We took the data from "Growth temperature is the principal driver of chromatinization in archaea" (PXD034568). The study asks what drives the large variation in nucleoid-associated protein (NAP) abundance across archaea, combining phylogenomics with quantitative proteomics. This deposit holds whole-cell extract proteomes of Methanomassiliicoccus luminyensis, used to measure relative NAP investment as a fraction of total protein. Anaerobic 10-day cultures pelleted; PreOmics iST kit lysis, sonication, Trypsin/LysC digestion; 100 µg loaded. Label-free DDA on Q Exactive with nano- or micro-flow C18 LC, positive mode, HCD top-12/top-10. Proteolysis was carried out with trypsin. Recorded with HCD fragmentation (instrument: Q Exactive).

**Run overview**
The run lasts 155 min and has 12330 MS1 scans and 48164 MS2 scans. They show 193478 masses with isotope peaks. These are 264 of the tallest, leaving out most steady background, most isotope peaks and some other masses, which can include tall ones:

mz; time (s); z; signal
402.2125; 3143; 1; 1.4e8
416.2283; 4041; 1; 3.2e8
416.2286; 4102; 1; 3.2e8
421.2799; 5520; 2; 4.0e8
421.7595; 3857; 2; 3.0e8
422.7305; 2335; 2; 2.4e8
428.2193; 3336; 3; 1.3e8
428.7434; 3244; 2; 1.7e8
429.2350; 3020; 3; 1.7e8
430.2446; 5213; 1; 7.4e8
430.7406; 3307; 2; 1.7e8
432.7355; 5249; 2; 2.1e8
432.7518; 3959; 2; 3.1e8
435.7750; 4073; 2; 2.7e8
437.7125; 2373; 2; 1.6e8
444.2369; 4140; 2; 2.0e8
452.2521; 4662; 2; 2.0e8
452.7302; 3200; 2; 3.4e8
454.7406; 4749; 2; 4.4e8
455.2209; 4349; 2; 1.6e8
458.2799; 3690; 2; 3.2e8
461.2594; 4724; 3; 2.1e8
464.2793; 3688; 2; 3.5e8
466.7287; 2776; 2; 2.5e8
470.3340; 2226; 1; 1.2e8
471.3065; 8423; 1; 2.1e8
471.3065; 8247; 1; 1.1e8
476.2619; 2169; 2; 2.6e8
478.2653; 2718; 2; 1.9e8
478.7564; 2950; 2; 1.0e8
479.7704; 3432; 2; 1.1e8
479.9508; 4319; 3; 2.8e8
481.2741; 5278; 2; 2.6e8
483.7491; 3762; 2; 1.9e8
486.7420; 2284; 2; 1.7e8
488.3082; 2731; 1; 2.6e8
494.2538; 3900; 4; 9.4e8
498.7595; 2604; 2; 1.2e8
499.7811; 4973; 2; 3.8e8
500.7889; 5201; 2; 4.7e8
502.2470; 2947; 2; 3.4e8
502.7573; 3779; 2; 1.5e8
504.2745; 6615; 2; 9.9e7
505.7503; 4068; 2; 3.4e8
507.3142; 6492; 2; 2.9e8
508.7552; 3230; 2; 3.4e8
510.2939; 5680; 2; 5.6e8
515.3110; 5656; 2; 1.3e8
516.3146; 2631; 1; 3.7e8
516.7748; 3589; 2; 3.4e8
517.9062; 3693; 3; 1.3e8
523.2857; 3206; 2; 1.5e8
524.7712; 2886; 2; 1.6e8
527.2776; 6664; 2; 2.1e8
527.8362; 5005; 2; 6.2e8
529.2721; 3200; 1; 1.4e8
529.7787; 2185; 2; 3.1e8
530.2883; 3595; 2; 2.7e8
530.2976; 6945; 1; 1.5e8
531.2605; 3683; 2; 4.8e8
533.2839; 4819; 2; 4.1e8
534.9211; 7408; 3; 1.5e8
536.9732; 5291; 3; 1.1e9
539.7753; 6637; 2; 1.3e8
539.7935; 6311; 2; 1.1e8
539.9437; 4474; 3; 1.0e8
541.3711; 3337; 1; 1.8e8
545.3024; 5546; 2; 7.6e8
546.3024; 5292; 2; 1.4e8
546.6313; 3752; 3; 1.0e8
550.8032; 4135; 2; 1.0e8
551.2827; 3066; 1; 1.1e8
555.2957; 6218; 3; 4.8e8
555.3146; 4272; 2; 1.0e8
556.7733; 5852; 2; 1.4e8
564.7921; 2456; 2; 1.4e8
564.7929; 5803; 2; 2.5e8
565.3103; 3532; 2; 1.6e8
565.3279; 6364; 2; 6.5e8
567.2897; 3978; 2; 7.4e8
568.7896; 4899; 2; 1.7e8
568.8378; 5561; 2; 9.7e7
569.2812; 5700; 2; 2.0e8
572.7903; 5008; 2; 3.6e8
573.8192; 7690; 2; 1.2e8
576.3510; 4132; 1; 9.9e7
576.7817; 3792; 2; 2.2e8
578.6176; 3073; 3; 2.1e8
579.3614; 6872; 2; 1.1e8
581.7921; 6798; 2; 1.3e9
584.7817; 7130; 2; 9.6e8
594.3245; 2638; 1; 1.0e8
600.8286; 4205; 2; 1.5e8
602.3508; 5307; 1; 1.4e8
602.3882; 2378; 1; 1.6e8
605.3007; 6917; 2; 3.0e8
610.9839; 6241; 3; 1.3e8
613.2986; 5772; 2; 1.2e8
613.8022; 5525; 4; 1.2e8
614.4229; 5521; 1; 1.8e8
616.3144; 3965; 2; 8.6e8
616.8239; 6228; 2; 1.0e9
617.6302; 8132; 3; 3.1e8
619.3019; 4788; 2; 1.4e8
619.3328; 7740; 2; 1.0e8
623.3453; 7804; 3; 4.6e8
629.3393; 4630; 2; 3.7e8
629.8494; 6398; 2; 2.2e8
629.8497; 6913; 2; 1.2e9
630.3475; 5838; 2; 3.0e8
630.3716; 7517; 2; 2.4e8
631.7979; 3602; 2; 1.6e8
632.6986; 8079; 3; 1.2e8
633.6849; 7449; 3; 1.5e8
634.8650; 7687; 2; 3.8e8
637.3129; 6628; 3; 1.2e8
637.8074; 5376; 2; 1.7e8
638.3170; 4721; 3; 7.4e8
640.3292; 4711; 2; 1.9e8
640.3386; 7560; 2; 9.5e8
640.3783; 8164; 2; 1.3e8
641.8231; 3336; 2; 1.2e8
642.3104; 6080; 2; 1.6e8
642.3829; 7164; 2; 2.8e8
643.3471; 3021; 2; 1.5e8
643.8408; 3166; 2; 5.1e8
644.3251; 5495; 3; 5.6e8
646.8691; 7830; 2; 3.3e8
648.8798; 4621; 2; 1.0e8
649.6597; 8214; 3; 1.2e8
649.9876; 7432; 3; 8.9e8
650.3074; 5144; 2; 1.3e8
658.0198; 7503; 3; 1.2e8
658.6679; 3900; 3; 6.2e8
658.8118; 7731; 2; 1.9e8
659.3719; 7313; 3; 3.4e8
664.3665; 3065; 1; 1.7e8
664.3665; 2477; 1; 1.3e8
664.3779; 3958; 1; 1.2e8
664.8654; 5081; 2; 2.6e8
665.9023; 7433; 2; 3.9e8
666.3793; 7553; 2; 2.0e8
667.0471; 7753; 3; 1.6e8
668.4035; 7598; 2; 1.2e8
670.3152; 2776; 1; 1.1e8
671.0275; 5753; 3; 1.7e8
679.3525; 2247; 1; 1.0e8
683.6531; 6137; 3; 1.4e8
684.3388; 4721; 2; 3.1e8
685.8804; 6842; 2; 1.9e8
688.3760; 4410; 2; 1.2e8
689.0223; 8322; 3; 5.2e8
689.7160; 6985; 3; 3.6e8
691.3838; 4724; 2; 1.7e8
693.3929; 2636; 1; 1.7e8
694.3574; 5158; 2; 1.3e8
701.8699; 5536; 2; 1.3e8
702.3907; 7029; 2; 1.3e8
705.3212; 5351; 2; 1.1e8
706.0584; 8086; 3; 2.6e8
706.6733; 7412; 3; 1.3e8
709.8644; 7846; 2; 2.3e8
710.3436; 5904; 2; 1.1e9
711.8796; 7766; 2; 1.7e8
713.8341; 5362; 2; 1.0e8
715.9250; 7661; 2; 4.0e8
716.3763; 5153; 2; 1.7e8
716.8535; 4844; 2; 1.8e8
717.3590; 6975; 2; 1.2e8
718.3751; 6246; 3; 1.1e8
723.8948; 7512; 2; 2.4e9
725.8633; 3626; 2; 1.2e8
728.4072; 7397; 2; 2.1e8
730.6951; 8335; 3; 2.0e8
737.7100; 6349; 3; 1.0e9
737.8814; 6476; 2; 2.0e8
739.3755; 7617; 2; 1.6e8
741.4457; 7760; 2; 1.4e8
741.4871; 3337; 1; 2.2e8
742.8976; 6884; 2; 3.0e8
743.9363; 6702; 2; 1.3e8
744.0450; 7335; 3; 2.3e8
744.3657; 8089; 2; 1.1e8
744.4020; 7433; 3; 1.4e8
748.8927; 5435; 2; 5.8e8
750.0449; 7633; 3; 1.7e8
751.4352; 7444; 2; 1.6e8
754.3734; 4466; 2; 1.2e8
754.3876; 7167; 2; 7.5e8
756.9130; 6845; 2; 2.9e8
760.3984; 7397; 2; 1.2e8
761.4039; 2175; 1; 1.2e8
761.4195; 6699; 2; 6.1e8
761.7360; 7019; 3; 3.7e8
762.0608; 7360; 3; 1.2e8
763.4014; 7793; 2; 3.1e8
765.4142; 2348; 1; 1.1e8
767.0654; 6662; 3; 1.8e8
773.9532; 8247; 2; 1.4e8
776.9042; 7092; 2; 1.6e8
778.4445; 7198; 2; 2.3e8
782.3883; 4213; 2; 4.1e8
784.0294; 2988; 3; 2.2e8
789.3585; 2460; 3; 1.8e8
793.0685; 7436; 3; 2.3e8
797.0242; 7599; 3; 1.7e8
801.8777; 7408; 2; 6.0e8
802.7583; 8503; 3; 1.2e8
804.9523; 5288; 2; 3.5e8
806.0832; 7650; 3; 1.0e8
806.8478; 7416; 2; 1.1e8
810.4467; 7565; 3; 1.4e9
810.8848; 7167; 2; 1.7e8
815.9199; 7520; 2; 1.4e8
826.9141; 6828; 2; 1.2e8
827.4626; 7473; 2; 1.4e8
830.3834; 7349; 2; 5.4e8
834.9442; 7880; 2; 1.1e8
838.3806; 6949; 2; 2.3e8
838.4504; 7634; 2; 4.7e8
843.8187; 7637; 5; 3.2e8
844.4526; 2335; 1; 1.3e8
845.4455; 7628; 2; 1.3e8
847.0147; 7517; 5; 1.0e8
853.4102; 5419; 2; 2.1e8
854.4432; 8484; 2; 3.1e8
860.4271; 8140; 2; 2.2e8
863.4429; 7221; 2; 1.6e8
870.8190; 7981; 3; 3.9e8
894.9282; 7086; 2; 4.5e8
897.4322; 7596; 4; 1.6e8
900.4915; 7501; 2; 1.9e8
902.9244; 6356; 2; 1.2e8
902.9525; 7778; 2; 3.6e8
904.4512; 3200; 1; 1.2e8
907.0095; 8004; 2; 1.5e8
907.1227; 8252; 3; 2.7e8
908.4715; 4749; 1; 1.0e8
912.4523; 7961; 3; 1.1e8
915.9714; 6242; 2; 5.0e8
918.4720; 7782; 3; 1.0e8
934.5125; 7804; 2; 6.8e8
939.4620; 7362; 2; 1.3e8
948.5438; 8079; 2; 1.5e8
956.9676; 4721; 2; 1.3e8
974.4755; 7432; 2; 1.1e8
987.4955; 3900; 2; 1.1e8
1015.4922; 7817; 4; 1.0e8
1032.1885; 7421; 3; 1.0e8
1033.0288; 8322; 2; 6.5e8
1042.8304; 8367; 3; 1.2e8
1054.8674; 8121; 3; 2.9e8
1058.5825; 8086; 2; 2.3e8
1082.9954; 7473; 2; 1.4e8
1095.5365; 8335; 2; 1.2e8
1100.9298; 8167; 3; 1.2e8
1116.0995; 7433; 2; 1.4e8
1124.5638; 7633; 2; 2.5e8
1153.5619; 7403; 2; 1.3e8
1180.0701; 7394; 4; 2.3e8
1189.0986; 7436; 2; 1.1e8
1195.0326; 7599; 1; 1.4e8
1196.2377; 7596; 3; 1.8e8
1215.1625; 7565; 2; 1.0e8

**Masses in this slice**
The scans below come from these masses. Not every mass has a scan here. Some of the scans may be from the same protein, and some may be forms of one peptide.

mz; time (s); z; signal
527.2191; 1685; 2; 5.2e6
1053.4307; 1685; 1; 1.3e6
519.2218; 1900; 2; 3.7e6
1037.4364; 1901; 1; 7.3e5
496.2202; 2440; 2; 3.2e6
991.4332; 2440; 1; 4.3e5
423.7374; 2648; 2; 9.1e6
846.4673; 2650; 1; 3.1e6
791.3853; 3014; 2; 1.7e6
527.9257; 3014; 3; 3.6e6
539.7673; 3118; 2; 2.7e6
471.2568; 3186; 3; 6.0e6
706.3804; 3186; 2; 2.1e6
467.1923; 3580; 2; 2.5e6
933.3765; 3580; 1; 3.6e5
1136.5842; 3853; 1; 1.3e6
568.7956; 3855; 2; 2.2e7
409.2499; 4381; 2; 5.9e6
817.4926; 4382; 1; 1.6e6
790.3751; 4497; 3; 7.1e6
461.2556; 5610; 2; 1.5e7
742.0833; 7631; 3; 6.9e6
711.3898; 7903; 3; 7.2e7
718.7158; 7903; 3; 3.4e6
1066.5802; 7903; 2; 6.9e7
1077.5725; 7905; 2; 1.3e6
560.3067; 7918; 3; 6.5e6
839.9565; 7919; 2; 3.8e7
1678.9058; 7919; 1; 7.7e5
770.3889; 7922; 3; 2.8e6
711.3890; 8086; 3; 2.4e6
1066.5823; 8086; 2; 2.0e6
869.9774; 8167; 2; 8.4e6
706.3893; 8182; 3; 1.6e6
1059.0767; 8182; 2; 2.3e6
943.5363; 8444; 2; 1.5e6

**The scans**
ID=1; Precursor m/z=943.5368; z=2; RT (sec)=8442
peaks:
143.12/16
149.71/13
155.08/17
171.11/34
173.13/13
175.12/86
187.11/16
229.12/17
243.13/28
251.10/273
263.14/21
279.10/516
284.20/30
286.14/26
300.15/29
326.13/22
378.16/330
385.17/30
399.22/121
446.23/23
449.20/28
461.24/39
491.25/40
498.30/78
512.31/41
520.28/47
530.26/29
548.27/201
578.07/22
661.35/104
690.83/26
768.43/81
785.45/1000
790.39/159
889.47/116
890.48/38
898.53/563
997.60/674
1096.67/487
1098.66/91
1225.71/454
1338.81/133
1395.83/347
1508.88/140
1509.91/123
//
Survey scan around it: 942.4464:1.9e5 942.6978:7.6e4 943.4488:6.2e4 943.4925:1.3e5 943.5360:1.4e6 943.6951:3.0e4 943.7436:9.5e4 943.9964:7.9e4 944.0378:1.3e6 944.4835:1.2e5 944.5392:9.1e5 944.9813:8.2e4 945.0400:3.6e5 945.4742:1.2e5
Possible sequences:
- DYVLGLEVVLPSGE[Methyl]IIR (moderate)
Marked peaks:
mz,ion
143.12,internal LG-CO
171.11,internal LG
175.12,y1
229.12,internal EV
243.13,internal LE
251.10,a2
263.14,internal YV
279.10,b2
284.20,internal LGL
300.15,internal GLE
378.16,b3
385.17,internal PSGE[Methyl]
399.22,internal GLEV
491.25,b4
520.28,a5
530.26,b5-H2O
548.27,b5
661.35,b6
785.45,y7
790.39,b7
889.47,b8
898.53,y8
997.60,y9
1096.67,y10
1225.71,y11
1338.81,y12
1395.83,y13

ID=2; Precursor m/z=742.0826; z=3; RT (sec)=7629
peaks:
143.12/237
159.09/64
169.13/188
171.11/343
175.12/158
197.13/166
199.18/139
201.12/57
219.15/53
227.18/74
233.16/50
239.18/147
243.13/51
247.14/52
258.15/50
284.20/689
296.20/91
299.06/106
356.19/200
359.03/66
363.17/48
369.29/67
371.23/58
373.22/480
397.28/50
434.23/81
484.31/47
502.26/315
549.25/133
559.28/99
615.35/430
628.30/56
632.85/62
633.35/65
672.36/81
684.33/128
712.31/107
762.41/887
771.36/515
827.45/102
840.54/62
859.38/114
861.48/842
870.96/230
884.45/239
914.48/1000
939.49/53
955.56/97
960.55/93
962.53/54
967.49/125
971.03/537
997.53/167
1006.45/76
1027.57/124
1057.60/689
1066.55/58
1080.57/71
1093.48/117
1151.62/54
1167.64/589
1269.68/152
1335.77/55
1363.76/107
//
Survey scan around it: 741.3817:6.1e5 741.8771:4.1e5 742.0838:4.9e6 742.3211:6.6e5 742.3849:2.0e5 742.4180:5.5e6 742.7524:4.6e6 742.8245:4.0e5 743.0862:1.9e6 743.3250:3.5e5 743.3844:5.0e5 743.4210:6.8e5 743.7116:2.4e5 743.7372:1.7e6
Possible sequences: no reliable match

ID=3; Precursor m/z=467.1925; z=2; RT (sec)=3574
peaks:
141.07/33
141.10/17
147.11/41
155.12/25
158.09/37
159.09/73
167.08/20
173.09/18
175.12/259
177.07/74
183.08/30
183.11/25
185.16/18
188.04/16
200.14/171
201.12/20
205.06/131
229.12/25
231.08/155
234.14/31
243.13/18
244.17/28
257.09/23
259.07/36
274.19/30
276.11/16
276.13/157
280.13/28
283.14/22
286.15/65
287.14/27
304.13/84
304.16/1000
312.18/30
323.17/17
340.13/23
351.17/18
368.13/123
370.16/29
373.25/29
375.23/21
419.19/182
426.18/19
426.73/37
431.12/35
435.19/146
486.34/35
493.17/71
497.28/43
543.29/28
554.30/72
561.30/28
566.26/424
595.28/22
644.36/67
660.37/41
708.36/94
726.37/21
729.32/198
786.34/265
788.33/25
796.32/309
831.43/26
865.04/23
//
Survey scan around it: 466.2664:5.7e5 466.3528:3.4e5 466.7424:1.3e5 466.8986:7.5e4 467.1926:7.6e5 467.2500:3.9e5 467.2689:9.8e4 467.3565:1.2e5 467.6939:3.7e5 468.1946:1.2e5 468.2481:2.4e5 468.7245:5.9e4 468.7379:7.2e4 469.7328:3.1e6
Possible sequences:
- M[Oxidation]GYFDER (very high)
Marked peaks:
mz,ion
141.07,b2-CH4SO
158.09,y1-NH3
175.12,y1
177.07,a2
205.06,b2
286.15,y2-H2O
287.14,y2-NH3
304.13,b3-CH4SO
304.16,y2
340.13,a3
368.13,b3
419.19,y3
435.19,parent-CH4SO++
566.26,y4
729.32,y5
786.34,y6

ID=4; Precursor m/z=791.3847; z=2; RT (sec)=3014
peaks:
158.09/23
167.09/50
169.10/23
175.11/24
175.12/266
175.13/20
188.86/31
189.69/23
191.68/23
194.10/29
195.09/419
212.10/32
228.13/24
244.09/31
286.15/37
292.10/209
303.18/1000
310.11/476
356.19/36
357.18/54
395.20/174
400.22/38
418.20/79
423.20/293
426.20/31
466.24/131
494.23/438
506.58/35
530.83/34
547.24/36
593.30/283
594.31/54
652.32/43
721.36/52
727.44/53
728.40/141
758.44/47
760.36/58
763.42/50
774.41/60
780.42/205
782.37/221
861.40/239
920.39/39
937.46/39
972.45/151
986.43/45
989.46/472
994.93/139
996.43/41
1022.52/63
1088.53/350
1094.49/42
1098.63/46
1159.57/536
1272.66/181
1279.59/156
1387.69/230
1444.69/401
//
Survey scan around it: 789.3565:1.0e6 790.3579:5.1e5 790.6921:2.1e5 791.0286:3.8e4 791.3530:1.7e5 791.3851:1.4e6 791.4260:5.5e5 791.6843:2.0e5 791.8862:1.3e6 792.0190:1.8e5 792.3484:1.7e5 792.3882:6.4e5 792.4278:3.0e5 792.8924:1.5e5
Possible sequences:
- HGDIAVQTNVEDQR (very high)
Marked peaks:
mz,ion
158.09,y1-NH3
167.09,a2
175.12,y1
195.09,b2
228.13,internal VQ
244.09,internal DQ
286.15,y2-NH3
292.10,b3-H2O
303.18,y2
310.11,b3
357.18,internal GDIA
395.20,a4
400.22,internal AVQT
418.20,y3
423.20,b4
466.24,a5
494.23,b5
547.24,y4
593.30,b6
721.36,b7
760.36,y6
782.37,parent-H2O++
861.40,y7
989.46,y8
1088.53,y9
1159.57,y10
1272.66,y11
1279.59,b12
1387.69,y12
1444.69,y13

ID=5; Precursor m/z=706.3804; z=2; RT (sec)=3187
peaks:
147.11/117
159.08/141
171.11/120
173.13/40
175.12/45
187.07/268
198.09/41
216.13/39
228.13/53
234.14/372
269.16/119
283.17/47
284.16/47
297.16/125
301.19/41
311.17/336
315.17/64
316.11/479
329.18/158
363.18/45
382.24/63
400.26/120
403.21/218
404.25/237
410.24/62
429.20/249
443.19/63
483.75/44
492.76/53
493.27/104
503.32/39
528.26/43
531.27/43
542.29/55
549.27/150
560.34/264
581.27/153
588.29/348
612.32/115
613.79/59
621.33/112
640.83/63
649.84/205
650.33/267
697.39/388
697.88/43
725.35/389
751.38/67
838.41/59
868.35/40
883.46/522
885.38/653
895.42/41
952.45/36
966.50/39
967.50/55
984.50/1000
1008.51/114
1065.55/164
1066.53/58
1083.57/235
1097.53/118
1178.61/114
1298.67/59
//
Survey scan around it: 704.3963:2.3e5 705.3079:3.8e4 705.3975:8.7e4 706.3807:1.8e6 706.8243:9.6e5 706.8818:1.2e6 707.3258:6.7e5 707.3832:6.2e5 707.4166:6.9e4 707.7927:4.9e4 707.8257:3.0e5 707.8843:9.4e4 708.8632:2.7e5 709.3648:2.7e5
Possible sequences:
- LGGTVTGEHGVGISK (very high)
Marked peaks:
mz,ion
147.11,y1
159.08,internal GT
171.11,b2
187.07,internal GE
216.13,y2-H2O
228.13,b3
234.14,y2
301.19,a4
311.17,b4-H2O
315.17,internal GGTV
329.18,b4
404.25,y4
410.24,b5-H2O
483.75,y10-H2O++
492.76,y10++
503.32,y5
542.29,y11++
560.34,y6
612.32,y13-H2O++
621.33,y13++
640.83,y14-H2O++
649.84,y14++
650.33,y14++ isotope
697.39,y7
697.88,parent-NH3++
883.46,y9
966.50,y10-H2O
967.50,y10-NH3
984.50,y10
1008.51,b11
1065.55,b12
1083.57,y11
1178.61,b13
1298.67,y14

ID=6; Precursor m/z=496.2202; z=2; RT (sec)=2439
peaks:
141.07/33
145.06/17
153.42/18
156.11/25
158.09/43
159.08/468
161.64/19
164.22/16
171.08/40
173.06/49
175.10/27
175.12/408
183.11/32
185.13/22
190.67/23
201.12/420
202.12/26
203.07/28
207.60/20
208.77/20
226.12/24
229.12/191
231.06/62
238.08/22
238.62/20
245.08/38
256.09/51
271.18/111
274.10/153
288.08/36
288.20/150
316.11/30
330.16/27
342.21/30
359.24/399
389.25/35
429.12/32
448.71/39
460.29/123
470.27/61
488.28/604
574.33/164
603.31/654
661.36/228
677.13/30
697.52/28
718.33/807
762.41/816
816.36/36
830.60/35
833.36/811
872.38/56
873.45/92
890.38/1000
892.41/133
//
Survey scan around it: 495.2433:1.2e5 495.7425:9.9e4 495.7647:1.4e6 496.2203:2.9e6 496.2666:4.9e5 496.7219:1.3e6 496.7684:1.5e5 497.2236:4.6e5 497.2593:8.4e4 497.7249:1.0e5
Possible sequences:
- TGDDDEALR (very high)
Marked peaks:
mz,ion
141.07,b2-H2O
145.06,internal GD-CO
158.09,y1-NH3
159.08,b2
173.06,internal GD
175.12,y1
185.13,internal AL
203.07,internal DD-CO
231.06,internal DD
245.08,internal DE
256.09,b3-H2O
271.18,y2-NH3
274.10,b3
288.08,internal GDD
288.20,y2
316.11,internal DEA
342.21,y3-NH3
359.24,y3
470.27,y4-H2O
488.28,y4
603.31,y5
718.33,y6
833.36,y7
890.38,y8

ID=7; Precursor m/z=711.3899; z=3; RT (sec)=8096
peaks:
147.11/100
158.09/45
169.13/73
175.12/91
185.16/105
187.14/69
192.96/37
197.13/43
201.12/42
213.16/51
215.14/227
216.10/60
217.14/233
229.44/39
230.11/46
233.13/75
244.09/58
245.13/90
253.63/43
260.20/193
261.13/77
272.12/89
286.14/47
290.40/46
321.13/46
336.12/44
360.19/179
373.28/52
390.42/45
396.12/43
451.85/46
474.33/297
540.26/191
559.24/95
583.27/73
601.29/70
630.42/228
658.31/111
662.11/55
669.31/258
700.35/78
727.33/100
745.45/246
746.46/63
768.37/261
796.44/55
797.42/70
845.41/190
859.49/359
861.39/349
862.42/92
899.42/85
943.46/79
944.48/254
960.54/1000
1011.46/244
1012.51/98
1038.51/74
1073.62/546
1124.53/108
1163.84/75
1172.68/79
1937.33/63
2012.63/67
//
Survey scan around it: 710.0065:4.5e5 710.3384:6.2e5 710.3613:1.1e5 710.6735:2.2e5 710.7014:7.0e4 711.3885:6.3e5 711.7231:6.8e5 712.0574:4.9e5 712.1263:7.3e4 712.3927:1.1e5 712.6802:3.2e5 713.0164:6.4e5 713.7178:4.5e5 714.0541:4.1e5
Possible sequences:
- M[Oxidation]LVDSLGDIVITNDGVTILK (very high)
Marked peaks:
mz,ion
147.11,y1
185.16,internal LV-CO
187.14,y3++
197.13,b2-CH4SO
201.12,internal SL
213.16,internal LV
215.14,internal IT
216.10,internal TN
233.13,a2
260.20,y2
261.13,b2
272.12,internal DGV
286.14,internal LGD
360.19,b3
373.28,y3
474.33,y4
630.42,y6
745.45,y7
859.49,y8
960.54,y9
1073.62,y10
1172.68,y11

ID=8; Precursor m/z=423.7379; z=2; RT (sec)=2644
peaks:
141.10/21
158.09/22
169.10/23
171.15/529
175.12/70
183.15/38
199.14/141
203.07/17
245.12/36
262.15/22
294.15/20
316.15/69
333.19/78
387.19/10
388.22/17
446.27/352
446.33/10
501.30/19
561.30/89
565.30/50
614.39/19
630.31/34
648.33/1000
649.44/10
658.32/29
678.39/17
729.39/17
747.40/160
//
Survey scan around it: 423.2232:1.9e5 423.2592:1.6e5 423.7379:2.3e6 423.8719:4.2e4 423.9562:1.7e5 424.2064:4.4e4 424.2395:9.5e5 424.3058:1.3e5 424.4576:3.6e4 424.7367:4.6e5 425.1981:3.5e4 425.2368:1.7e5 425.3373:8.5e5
Possible sequences:
- VVSEVGTR (very high)
Marked peaks:
mz,ion
158.09,y1-NH3
171.15,a2
175.12,y1
199.14,b2
316.15,y6-NH3++
333.19,y3
387.19,internal EVGT
561.30,y5
630.31,y6-H2O
648.33,y6
729.39,y7-H2O
747.40,y7

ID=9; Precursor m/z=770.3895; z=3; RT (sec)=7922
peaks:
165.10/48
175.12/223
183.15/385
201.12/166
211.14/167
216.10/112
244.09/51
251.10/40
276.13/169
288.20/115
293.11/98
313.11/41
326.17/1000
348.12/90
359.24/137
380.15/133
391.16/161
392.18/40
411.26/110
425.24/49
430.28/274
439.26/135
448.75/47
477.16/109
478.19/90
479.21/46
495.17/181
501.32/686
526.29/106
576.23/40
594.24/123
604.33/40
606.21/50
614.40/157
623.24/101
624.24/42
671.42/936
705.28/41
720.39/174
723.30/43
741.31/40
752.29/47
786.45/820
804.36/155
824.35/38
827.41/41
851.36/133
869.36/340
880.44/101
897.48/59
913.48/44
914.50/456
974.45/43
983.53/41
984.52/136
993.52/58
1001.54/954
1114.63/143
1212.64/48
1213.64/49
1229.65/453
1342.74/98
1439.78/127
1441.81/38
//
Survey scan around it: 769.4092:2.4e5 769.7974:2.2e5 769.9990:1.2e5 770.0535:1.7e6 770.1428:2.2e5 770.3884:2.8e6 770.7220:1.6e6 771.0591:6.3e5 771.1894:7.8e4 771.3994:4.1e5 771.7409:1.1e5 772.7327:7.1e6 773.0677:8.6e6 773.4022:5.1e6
Possible sequences: unassigned

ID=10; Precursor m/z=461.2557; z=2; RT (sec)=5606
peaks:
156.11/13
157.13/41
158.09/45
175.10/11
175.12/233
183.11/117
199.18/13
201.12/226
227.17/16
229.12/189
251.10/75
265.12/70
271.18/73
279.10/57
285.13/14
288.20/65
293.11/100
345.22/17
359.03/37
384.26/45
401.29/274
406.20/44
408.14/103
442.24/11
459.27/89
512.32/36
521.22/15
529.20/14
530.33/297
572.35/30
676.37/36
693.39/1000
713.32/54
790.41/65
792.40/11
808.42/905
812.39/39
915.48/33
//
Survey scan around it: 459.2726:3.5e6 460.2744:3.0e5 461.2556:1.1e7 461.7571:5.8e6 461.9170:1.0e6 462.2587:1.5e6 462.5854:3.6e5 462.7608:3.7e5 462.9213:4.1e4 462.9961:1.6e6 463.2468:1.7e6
Possible sequences:
- DIYELIR (low)
- DIYEILR (low)
Marked peaks (first sequence):
mz,ion
158.09,y1-NH3
175.12,y1
199.18,internal LI-CO
201.12,a2
227.17,internal LI
229.12,b2
265.12,internal YE-CO
271.18,y2-NH3
288.20,y2
293.11,internal YE
384.26,y3-NH3
401.29,y3
406.20,internal IYE
512.32,y4-H2O
521.22,b4
530.33,y4
676.37,y5-NH3
693.39,y5

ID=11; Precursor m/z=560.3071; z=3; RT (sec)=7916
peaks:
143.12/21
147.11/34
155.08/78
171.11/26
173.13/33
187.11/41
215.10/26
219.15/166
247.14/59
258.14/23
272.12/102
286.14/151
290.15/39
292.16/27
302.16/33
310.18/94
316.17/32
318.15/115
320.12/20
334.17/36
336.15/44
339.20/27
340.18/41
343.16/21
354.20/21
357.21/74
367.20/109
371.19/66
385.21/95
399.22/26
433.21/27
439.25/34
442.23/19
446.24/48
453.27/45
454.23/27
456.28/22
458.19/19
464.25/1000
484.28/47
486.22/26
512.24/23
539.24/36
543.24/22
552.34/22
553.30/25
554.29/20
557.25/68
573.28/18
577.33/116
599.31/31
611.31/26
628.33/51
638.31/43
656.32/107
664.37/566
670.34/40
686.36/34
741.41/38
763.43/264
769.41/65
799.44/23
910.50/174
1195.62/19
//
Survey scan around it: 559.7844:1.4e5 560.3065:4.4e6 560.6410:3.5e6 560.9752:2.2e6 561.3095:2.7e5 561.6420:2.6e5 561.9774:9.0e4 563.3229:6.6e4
Possible sequences:
- IGDVVDGIFVSLPGYK (very high)
Marked peaks:
mz,ion
143.12,a2
147.11,y1
155.08,internal PG
171.11,b2
187.11,internal VS
215.10,internal DV
219.15,internal FV-CO
247.14,internal FV
258.14,a3
272.12,internal GDV
286.14,b3
292.16,y2-H2O
310.18,y2
316.17,internal FVS-H2O
318.15,internal PGY
334.17,internal FVS
357.21,a4
367.20,y3
371.19,internal GDVV
385.21,b4
433.21,internal DGIF
446.24,y4-H2O
456.28,a5
464.25,y4
484.28,b5
577.33,y5
599.31,b6
628.33,a7
638.31,b7-H2O
656.32,b7
664.37,y6
741.41,a8
763.43,y7
769.41,b8
910.50,y8
1195.62,y11

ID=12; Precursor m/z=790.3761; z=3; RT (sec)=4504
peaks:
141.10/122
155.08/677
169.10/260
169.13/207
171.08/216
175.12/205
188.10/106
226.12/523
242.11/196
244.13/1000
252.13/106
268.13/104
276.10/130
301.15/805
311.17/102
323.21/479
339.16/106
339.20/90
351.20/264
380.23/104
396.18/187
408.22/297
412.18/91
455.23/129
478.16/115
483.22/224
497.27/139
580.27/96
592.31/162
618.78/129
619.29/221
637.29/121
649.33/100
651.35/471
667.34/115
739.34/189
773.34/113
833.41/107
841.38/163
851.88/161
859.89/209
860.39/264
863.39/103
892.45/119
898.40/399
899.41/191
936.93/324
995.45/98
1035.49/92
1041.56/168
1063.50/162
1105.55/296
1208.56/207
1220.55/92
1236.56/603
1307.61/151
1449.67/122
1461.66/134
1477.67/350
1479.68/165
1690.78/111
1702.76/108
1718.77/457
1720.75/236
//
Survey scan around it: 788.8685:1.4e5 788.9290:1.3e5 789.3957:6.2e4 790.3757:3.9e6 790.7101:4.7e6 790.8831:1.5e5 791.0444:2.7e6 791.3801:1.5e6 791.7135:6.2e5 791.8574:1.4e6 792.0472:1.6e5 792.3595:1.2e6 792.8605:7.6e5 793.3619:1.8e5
Possible sequences:
- TAAGAESPQTFAAEMREAWTSR with an M+1 precursor (low)
Marked peaks:
mz,ion
155.08,b2-H2O
175.12,y1
226.12,b3-H2O
244.13,b3
301.15,b4
483.22,b6-H2O
618.78,y10++
619.29,y10++ isotope
1236.56,y10
1307.61,y11

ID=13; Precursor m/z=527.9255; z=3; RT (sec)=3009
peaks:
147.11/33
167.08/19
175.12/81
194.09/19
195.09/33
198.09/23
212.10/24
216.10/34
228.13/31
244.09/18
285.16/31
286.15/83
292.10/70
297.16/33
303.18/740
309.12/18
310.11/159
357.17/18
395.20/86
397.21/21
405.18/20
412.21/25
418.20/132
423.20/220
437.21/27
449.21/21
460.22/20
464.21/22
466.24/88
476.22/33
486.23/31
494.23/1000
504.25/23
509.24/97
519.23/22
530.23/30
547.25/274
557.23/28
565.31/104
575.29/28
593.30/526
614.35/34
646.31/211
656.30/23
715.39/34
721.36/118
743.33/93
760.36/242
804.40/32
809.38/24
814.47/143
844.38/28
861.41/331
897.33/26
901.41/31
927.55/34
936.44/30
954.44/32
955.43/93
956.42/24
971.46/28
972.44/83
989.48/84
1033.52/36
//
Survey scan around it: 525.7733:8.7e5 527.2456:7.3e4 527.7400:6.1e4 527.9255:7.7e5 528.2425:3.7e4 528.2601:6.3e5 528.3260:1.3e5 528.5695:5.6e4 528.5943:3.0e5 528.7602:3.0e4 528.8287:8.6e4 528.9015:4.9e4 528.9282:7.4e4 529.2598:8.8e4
Same neutral mass as scan 4, at another charge and at about the same time. The peaks in common include that scan's b6, b7, y1, y2, y3, y4, y6 and y7.
Possible sequences:
- HGDIAVQTNVEDQR (very high)
Marked peaks:
mz,ion
175.12,y1
195.09,b2
198.09,internal TN-H2O
212.10,b4++
216.10,internal TN
228.13,internal VQ
244.09,internal DQ
285.16,y2-H2O
286.15,y2-NH3
292.10,b3-H2O
297.16,b6++
303.18,y2
310.11,b3
395.20,a4
418.20,y3
423.20,b4
460.22,b9-NH3++
466.24,a5
476.22,b5-H2O
486.23,y8-H2O++
494.23,b5
547.25,y4
565.31,a6
575.29,b6-H2O
593.30,b6
646.31,y5
721.36,b7
743.33,y6-NH3
760.36,y6
804.40,b8-H2O
844.38,y7-NH3
861.41,y7
936.44,b9
971.46,y8-H2O
972.44,y8-NH3

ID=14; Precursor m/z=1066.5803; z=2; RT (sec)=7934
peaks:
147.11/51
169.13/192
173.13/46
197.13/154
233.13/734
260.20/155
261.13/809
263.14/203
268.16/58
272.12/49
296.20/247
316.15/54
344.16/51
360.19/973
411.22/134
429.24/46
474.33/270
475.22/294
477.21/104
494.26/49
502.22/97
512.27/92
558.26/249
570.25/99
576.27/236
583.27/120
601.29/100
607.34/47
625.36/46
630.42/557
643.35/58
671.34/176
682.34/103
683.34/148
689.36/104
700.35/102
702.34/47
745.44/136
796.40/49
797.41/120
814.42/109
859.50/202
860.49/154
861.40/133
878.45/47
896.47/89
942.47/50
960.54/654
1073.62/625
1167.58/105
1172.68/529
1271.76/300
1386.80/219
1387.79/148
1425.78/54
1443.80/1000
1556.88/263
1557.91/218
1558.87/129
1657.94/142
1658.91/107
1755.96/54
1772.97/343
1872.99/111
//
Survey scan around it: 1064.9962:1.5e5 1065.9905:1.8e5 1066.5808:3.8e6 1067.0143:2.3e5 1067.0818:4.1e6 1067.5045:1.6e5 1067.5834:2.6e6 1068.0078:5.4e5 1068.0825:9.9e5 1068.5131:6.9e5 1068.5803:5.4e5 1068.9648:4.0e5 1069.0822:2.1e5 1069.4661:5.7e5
Same neutral mass as scan 7, in a different charge state, but 3 min earlier. Recurring here: that scan's y1, y2, y4, y6, y7, y9, y10 and y11.
Possible sequences:
- M[Oxidation]LVDSLGDIVITNDGVTILK (very high)
Marked peaks:
mz,ion
147.11,y1
197.13,b2-CH4SO
233.13,a2
260.20,y2
261.13,b2
272.12,internal DGV
296.20,b3-CH4SO
316.15,internal DSL
360.19,b3
411.22,b4-CH4SO
474.33,y4
475.22,b4
630.42,y6
745.44,y7
896.47,b9-CH4SO
960.54,y9
1073.62,y10
1172.68,y11
1657.94,y16
1772.97,y17

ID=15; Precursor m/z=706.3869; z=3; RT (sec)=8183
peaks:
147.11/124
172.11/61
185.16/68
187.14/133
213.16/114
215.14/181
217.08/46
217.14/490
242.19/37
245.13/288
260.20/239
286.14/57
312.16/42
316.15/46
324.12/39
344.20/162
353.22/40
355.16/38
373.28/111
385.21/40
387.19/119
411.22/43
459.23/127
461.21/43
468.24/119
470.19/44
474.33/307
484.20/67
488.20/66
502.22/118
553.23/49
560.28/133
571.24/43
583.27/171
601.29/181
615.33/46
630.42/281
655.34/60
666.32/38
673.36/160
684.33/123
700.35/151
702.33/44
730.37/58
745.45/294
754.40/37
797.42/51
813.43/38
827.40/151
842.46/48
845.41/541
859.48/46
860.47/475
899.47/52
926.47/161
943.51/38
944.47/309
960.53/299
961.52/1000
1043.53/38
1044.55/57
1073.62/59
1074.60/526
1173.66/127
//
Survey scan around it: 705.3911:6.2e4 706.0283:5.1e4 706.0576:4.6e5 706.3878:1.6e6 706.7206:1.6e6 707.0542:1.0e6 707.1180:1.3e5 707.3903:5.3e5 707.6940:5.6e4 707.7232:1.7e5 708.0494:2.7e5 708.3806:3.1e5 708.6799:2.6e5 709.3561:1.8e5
Against scan 14, the neutral mass is about 15.01 Da lighter. Recurring here: that scan's y1, y2, y4, y6 and y7.
Possible sequences:
- MLVDSLGDIVITN[Deamidated]DGVTILK (very high)
Marked peaks:
mz,ion
147.11,y1
185.16,internal LV-CO
187.14,y3++
213.16,internal LV
215.14,internal IT
217.08,internal TN[Deamidated]
217.14,a2
242.19,y2-H2O
245.13,b2
260.20,y2
286.14,internal LGD
316.15,internal DSL
344.20,b3
373.28,y3
385.21,internal GDIV
474.33,y4
630.42,y6
745.45,y7
842.46,y8-H2O
860.47,y8
926.47,b9-H2O
943.51,y9-H2O
944.47,b9
961.52,y9
1074.60,y10
1173.66,y11

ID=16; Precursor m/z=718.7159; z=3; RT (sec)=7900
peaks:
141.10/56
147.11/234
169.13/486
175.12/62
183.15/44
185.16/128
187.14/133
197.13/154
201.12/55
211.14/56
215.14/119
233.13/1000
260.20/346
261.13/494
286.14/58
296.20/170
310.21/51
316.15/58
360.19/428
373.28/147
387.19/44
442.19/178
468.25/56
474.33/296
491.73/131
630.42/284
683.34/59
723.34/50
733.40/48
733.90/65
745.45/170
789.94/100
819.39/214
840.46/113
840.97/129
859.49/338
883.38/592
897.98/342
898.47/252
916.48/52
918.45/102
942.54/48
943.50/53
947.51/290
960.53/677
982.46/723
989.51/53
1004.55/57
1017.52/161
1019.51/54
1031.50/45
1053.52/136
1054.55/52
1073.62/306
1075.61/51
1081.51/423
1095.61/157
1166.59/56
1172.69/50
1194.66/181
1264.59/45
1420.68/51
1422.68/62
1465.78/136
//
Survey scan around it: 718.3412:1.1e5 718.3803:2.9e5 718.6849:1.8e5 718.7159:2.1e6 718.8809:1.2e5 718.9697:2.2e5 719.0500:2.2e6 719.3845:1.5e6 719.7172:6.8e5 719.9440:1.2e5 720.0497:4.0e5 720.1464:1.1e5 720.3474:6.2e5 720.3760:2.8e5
Against scan 7, the neutral mass is about 21.98 Da heavier. Recurring here: that scan's y3++, y4, y6, y7, y8, y9, y10 and y11.
Possible sequences:
- M[Oxidation]LVDSLGDIVITNDGVTILK, carrying a sodium ion in place of a proton (+21.982 Da) at an undetermined site (high)
Marked peaks:
mz,ion
147.11,y1
187.14,y3++
197.13,b2-CH4SO
201.12,internal SL
215.14,internal IT
233.13,a2
260.20,y2
261.13,b2
296.20,b3-CH4SO
316.15,internal DSL
360.19,b3
373.28,y3
474.33,y4
630.42,y6
745.45,y7
840.46,y16++
859.49,y8
897.98,y17++
918.45,b9-CH4SO
943.50,y9-NH3
947.51,y18++
960.53,y9
982.46,b9
1017.52,b10-CH4SO
1053.52,a10
1073.62,y10
1081.51,b10
1172.69,y11

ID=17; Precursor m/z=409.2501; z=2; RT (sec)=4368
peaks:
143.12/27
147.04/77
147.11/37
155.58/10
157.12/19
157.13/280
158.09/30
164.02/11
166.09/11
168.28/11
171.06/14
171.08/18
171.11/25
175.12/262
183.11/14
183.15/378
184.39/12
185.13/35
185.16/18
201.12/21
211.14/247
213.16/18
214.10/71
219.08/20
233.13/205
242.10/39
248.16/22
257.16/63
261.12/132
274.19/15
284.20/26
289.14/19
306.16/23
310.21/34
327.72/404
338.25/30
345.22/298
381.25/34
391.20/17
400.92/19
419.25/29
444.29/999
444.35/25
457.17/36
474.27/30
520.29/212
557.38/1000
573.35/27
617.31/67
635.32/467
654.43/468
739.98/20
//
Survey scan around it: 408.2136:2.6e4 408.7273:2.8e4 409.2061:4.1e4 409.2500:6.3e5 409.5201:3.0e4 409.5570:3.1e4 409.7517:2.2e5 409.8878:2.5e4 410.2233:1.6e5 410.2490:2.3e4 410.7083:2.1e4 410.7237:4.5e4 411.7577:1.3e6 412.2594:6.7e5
Possible sequences:
- YPLVAVR (high)
Marked peaks:
mz,ion
143.12,internal VA-CO
158.09,y1-NH3
171.11,internal VA
175.12,y1
183.15,internal PL-CO
185.16,internal LV-CO
211.14,internal PL
213.16,internal LV
233.13,a2
257.16,y2-NH3
261.12,b2
274.19,y2
284.20,internal LVA
310.21,internal PLV
327.72,y6++
345.22,y3
381.25,internal PLVA
444.29,y4
557.38,y5
654.43,y6

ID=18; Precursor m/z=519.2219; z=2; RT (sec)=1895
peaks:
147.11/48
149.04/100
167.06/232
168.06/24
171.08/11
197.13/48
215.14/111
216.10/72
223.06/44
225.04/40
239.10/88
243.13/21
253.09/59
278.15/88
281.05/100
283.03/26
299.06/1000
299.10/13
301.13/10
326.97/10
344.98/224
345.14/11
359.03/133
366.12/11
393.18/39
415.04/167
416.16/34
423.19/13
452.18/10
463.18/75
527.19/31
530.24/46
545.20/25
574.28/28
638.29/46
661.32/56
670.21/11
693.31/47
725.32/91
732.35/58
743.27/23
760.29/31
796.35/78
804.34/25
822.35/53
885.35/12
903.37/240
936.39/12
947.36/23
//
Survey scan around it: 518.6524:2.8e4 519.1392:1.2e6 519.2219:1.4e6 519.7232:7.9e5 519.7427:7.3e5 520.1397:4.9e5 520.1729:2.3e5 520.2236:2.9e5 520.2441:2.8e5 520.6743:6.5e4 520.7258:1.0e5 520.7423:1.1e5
Possible sequences:
- TNEYHDMK (high)
Marked peaks:
mz,ion
147.11,y1
216.10,b2
278.15,y2
345.14,b3
393.18,y3
530.24,y4
693.31,y5
743.27,b6-NH3
760.29,b6
804.34,y6-H2O
822.35,y6
936.39,y7

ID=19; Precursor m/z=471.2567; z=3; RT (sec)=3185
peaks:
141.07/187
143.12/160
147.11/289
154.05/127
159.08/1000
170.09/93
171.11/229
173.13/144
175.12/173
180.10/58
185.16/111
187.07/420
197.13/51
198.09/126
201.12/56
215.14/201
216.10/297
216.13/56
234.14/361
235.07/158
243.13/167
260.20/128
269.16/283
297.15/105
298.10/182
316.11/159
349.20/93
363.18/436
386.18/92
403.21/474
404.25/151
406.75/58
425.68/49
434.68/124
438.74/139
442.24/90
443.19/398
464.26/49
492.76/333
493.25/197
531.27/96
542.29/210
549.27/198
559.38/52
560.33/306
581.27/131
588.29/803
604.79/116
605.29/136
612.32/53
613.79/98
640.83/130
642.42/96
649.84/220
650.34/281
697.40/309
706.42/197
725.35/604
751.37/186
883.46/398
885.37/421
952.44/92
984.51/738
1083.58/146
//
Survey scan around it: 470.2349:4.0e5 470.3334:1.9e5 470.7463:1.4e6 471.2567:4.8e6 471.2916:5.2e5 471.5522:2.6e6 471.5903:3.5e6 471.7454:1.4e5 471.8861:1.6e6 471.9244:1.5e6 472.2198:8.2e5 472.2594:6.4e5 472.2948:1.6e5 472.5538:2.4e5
Same neutral mass as scan 5, at another charge and at about the same time. The peaks in common include scan 5's y6, y7, y9, y10, y10++, y11, y11++ and y14++.
Possible sequences:
- LGGTVTGEHGVGISK (very high)
Marked peaks:
mz,ion
143.12,a2
147.11,y1
171.11,b2
198.09,internal GGT-H2O
216.10,internal GGT
216.13,y2-H2O
234.14,y2
349.20,y7++
404.25,y4
442.24,y9++
492.76,y10++
542.29,y11++
560.33,y6
612.32,y13-H2O++
640.83,y14-H2O++
649.84,y14++
650.34,y14++ isotope
697.40,y7
883.46,y9
984.51,y10
1083.58,y11

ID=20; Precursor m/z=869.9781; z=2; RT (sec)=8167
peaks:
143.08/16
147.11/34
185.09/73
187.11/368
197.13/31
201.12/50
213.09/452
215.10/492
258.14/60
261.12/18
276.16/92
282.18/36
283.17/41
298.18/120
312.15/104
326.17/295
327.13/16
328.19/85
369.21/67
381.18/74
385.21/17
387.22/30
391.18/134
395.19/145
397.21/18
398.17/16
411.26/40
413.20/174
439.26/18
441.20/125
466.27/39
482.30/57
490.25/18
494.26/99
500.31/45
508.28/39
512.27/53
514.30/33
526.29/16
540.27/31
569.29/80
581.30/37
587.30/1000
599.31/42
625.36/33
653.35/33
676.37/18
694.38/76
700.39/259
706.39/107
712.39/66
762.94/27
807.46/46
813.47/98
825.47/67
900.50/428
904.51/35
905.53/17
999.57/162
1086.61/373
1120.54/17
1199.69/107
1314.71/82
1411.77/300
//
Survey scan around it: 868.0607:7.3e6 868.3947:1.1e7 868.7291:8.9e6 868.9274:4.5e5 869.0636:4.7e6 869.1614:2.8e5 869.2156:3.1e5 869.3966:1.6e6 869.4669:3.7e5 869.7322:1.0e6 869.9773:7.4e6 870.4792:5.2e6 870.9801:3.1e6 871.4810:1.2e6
Possible sequences:
- DVLPDISVSLLPVDEK (very high)
Marked peaks:
mz,ion
147.11,y1
185.09,internal PD-CO
187.11,a2
197.13,internal PV
201.12,internal IS
213.09,internal PD
215.10,b2
258.14,y2-H2O
276.16,y2
312.15,internal PVD
326.17,internal LPD
328.19,b3
387.22,internal ISVS
391.18,y3
411.26,internal SLLP
413.20,internal PDIS
439.26,internal LPDI
441.20,internal PVDE
490.25,y4
512.27,a5
540.27,b5
569.29,y5-H2O
587.30,y5
599.31,internal PDISVS
625.36,a6
653.35,b6
700.39,y6
706.39,y13++
762.94,y14++
813.47,y7
900.50,y8
999.57,y9
1086.61,y10
1199.69,y11
1314.71,y12
1411.77,y13

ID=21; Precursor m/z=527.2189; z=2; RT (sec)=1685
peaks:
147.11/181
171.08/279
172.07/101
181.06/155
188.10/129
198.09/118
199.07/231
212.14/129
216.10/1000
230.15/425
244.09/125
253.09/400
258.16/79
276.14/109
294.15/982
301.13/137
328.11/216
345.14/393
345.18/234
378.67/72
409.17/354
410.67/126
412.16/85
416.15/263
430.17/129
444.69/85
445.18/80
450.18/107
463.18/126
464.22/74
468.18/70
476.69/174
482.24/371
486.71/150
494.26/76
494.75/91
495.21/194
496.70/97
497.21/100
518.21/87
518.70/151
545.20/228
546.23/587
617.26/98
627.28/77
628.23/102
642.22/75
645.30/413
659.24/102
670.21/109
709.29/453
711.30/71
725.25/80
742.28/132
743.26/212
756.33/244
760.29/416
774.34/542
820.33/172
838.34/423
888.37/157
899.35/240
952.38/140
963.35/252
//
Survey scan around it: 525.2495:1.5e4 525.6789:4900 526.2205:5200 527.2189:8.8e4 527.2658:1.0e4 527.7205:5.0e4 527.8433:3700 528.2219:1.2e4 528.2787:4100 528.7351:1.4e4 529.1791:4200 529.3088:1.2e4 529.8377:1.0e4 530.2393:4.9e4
Relative to scan 18, this peptide measures about 15.99 Da heavier. Recurring here: that scan's b2, b3, b6 and y1. Moved by the same mass: scan 18's y2 to 294.15, y3 to 409.17, y4 to 546.23, y5 to 709.29, y6 to 838.34.
Possible sequences:
- TNEYHDM[Oxidation]K (very high)
Marked peaks:
mz,ion
147.11,y1
188.10,a2
198.09,b2-H2O
199.07,b2-NH3
216.10,b2
230.15,y2-CH4SO
244.09,internal NE
253.09,internal HD
276.14,y2-H2O
294.15,y2
301.13,internal YH
328.11,b3-NH3
345.14,b3
345.18,y3-CH4SO
409.17,y3
410.67,y6-H2O++
412.16,internal EYH-H2O
416.15,internal YHD
430.17,internal EYH
444.69,y7-CH4SO++
468.18,y7-NH3++
476.69,y7++
482.24,y4-CH4SO
495.21,parent-CH4SO++
518.21,parent-H2O++
518.70,parent-NH3++
545.20,internal EYHD
546.23,y4
628.23,b5-NH3
645.30,y5-CH4SO
709.29,y5
742.28,b6-H2O
743.26,b6-NH3
760.29,b6
774.34,y6-CH4SO
820.33,y6-H2O
838.34,y6
952.38,y7

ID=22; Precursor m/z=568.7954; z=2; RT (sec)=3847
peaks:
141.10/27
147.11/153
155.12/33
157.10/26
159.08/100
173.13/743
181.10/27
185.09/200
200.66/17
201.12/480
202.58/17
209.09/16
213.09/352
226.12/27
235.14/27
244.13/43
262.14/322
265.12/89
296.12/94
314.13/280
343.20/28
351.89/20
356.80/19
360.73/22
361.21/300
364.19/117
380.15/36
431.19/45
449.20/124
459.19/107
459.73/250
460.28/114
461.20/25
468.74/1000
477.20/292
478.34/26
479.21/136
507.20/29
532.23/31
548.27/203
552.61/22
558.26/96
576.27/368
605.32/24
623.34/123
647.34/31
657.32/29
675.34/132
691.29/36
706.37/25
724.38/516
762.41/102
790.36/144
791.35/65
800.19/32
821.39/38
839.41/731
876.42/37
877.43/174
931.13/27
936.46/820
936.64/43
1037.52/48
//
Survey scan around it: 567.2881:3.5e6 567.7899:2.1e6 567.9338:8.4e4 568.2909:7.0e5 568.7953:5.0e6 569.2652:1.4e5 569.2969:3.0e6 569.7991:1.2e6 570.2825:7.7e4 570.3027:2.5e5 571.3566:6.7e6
Possible sequences:
- VTPDTYVVDK (very high)
Marked peaks:
mz,ion
147.11,y1
173.13,a2
185.09,internal PD-CO
201.12,b2
213.09,internal PD
244.13,y2-H2O
262.14,y2
265.12,internal TY
296.12,internal TPD-H2O
314.13,internal TPD
343.20,y3-H2O
361.21,y3
364.19,internal TYV
380.15,internal DTY
459.73,y8-H2O++
460.28,y4
468.74,y8++
477.20,internal PDTY
479.21,internal DTYV
576.27,internal PDTYV
623.34,y5
675.34,internal PDTYVV
706.37,y6-H2O
724.38,y6
839.41,y7
936.46,y8
1037.52,y9

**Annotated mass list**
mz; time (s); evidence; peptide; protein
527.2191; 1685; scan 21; TNEYHDM[Oxidation]K; Phosphoenolpyruvate synthase (R9T6N7)
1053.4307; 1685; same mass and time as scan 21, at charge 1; TNEYHDM[Oxidation]K; Phosphoenolpyruvate synthase (R9T6N7)
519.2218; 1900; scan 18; TNEYHDMK; Phosphoenolpyruvate synthase (R9T6N7)
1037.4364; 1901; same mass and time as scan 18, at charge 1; TNEYHDMK; Phosphoenolpyruvate synthase (R9T6N7)
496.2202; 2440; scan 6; TGDDDEALR; Uncharacterized protein (A0A8J8PGJ4)
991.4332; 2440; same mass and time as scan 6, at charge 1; TGDDDEALR; Uncharacterized protein (A0A8J8PGJ4)
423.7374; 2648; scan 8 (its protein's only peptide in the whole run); VVSEVGTR; PAS domain S-box protein (A0A558GE55) (rests on one peptide)
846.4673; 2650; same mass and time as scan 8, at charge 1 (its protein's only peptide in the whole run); VVSEVGTR; PAS domain S-box protein (A0A558GE55) (rests on one peptide)
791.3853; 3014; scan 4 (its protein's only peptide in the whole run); HGDIAVQTNVEDQR; Ferredoxin-dependent glutamate synthase (R9T9R2) (rests on one peptide)
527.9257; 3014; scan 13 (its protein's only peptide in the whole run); HGDIAVQTNVEDQR; Ferredoxin-dependent glutamate synthase (R9T9R2) (rests on one peptide)
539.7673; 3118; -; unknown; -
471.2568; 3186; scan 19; LGGTVTGEHGVGISK; (S)-2-hydroxy-acid dehydrogenase (R9T5B1)
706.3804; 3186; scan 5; LGGTVTGEHGVGISK; (S)-2-hydroxy-acid dehydrogenase (R9T5B1)
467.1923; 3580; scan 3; M[Oxidation]GYFDER; Phosphoenolpyruvate synthase (R9T6N7)
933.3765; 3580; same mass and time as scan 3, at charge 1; M[Oxidation]GYFDER; Phosphoenolpyruvate synthase (R9T6N7)
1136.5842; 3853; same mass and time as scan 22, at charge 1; VTPDTYVVDK; Phosphoenolpyruvate synthase (R9T6N7)
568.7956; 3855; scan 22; VTPDTYVVDK; Phosphoenolpyruvate synthase (R9T6N7)
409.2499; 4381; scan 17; YPLVAVR; Phosphoenolpyruvate synthase (R9T6N7)
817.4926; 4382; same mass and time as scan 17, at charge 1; YPLVAVR; Phosphoenolpyruvate synthase (R9T6N7)
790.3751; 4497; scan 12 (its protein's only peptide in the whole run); TAAGAESPQTFAAEMREAWTSR with an M+1 precursor (only a guess); PAS domain S-box protein (A0A558GE55), if the peptide is right (rests on one peptide)
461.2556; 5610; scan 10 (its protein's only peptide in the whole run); DIYELIR (I or L uncertain); Origin recognition complex protein 1 (Q979T7) (rests on one peptide)
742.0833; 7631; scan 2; unknown; -
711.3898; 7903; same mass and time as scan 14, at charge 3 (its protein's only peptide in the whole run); M[Oxidation]LVDSLGDIVITNDGVTILK; Archaeal chaperonin [group II] (Q97BE9) (rests on one peptide)
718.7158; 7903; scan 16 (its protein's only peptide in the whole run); M[Oxidation]LVDSLGDIVITNDGVTILK and a sodium ion in place of a proton (+21.982 Da), position not fixed by the fragments; Archaeal chaperonin [group II] (Q97BE9) (rests on one peptide)
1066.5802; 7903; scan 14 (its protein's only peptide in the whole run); M[Oxidation]LVDSLGDIVITNDGVTILK; Archaeal chaperonin [group II] (Q97BE9) (rests on one peptide)
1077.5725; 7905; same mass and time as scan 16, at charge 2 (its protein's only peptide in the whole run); M[Oxidation]LVDSLGDIVITNDGVTILK plus a sodium ion in place of a proton (+21.982 Da), site not determined; Archaeal chaperonin [group II] (Q97BE9) (rests on one peptide)
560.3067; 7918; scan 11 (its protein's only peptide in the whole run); IGDVVDGIFVSLPGYK; rps6e (rests on one peptide)
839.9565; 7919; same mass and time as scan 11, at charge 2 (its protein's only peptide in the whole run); IGDVVDGIFVSLPGYK; rps6e (rests on one peptide)
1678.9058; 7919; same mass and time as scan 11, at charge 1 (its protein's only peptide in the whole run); IGDVVDGIFVSLPGYK; rps6e (rests on one peptide)
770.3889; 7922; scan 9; unknown; -
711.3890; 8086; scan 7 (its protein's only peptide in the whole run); M[Oxidation]LVDSLGDIVITNDGVTILK; Archaeal chaperonin [group II] (Q97BE9) (rests on one peptide)
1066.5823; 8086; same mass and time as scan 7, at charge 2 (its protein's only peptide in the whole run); M[Oxidation]LVDSLGDIVITNDGVTILK; Archaeal chaperonin [group II] (Q97BE9) (rests on one peptide)
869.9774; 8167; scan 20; DVLPDISVSLLPVDEK; Uncharacterized protein (A0A8J8PGJ4)
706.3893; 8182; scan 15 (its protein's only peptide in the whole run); MLVDSLGDIVITN[Deamidated]DGVTILK; Archaeal chaperonin [group II] (Q97BE9) (rests on one peptide)
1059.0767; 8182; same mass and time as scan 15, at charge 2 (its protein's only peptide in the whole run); MLVDSLGDIVITN[Deamidated]DGVTILK; Archaeal chaperonin [group II] (Q97BE9) (rests on one peptide)
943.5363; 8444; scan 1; DYVLGLEVVLPSGE[Methyl]IIR (uncertain); (S)-2-hydroxy-acid dehydrogenase (R9T5B1), if the peptide is right

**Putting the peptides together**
- Scans 3, 17, 18, 21 and 22: 4 peptides of Phosphoenolpyruvate synthase (MMINT_13110, R9T6N7, Methanomassiliicoccus intestinalis). These scans cover residues 110-116, 222-231, 547-554 and 684-690 of its 769 residues.
- Scans 6 and 20: 2 peptides of Uncharacterized protein (A3207_06865, A0A8J8PGJ4, Candidatus Methanomassiliicoccus). These scans cover residues 140-155 and 368-376 of its 433 residues.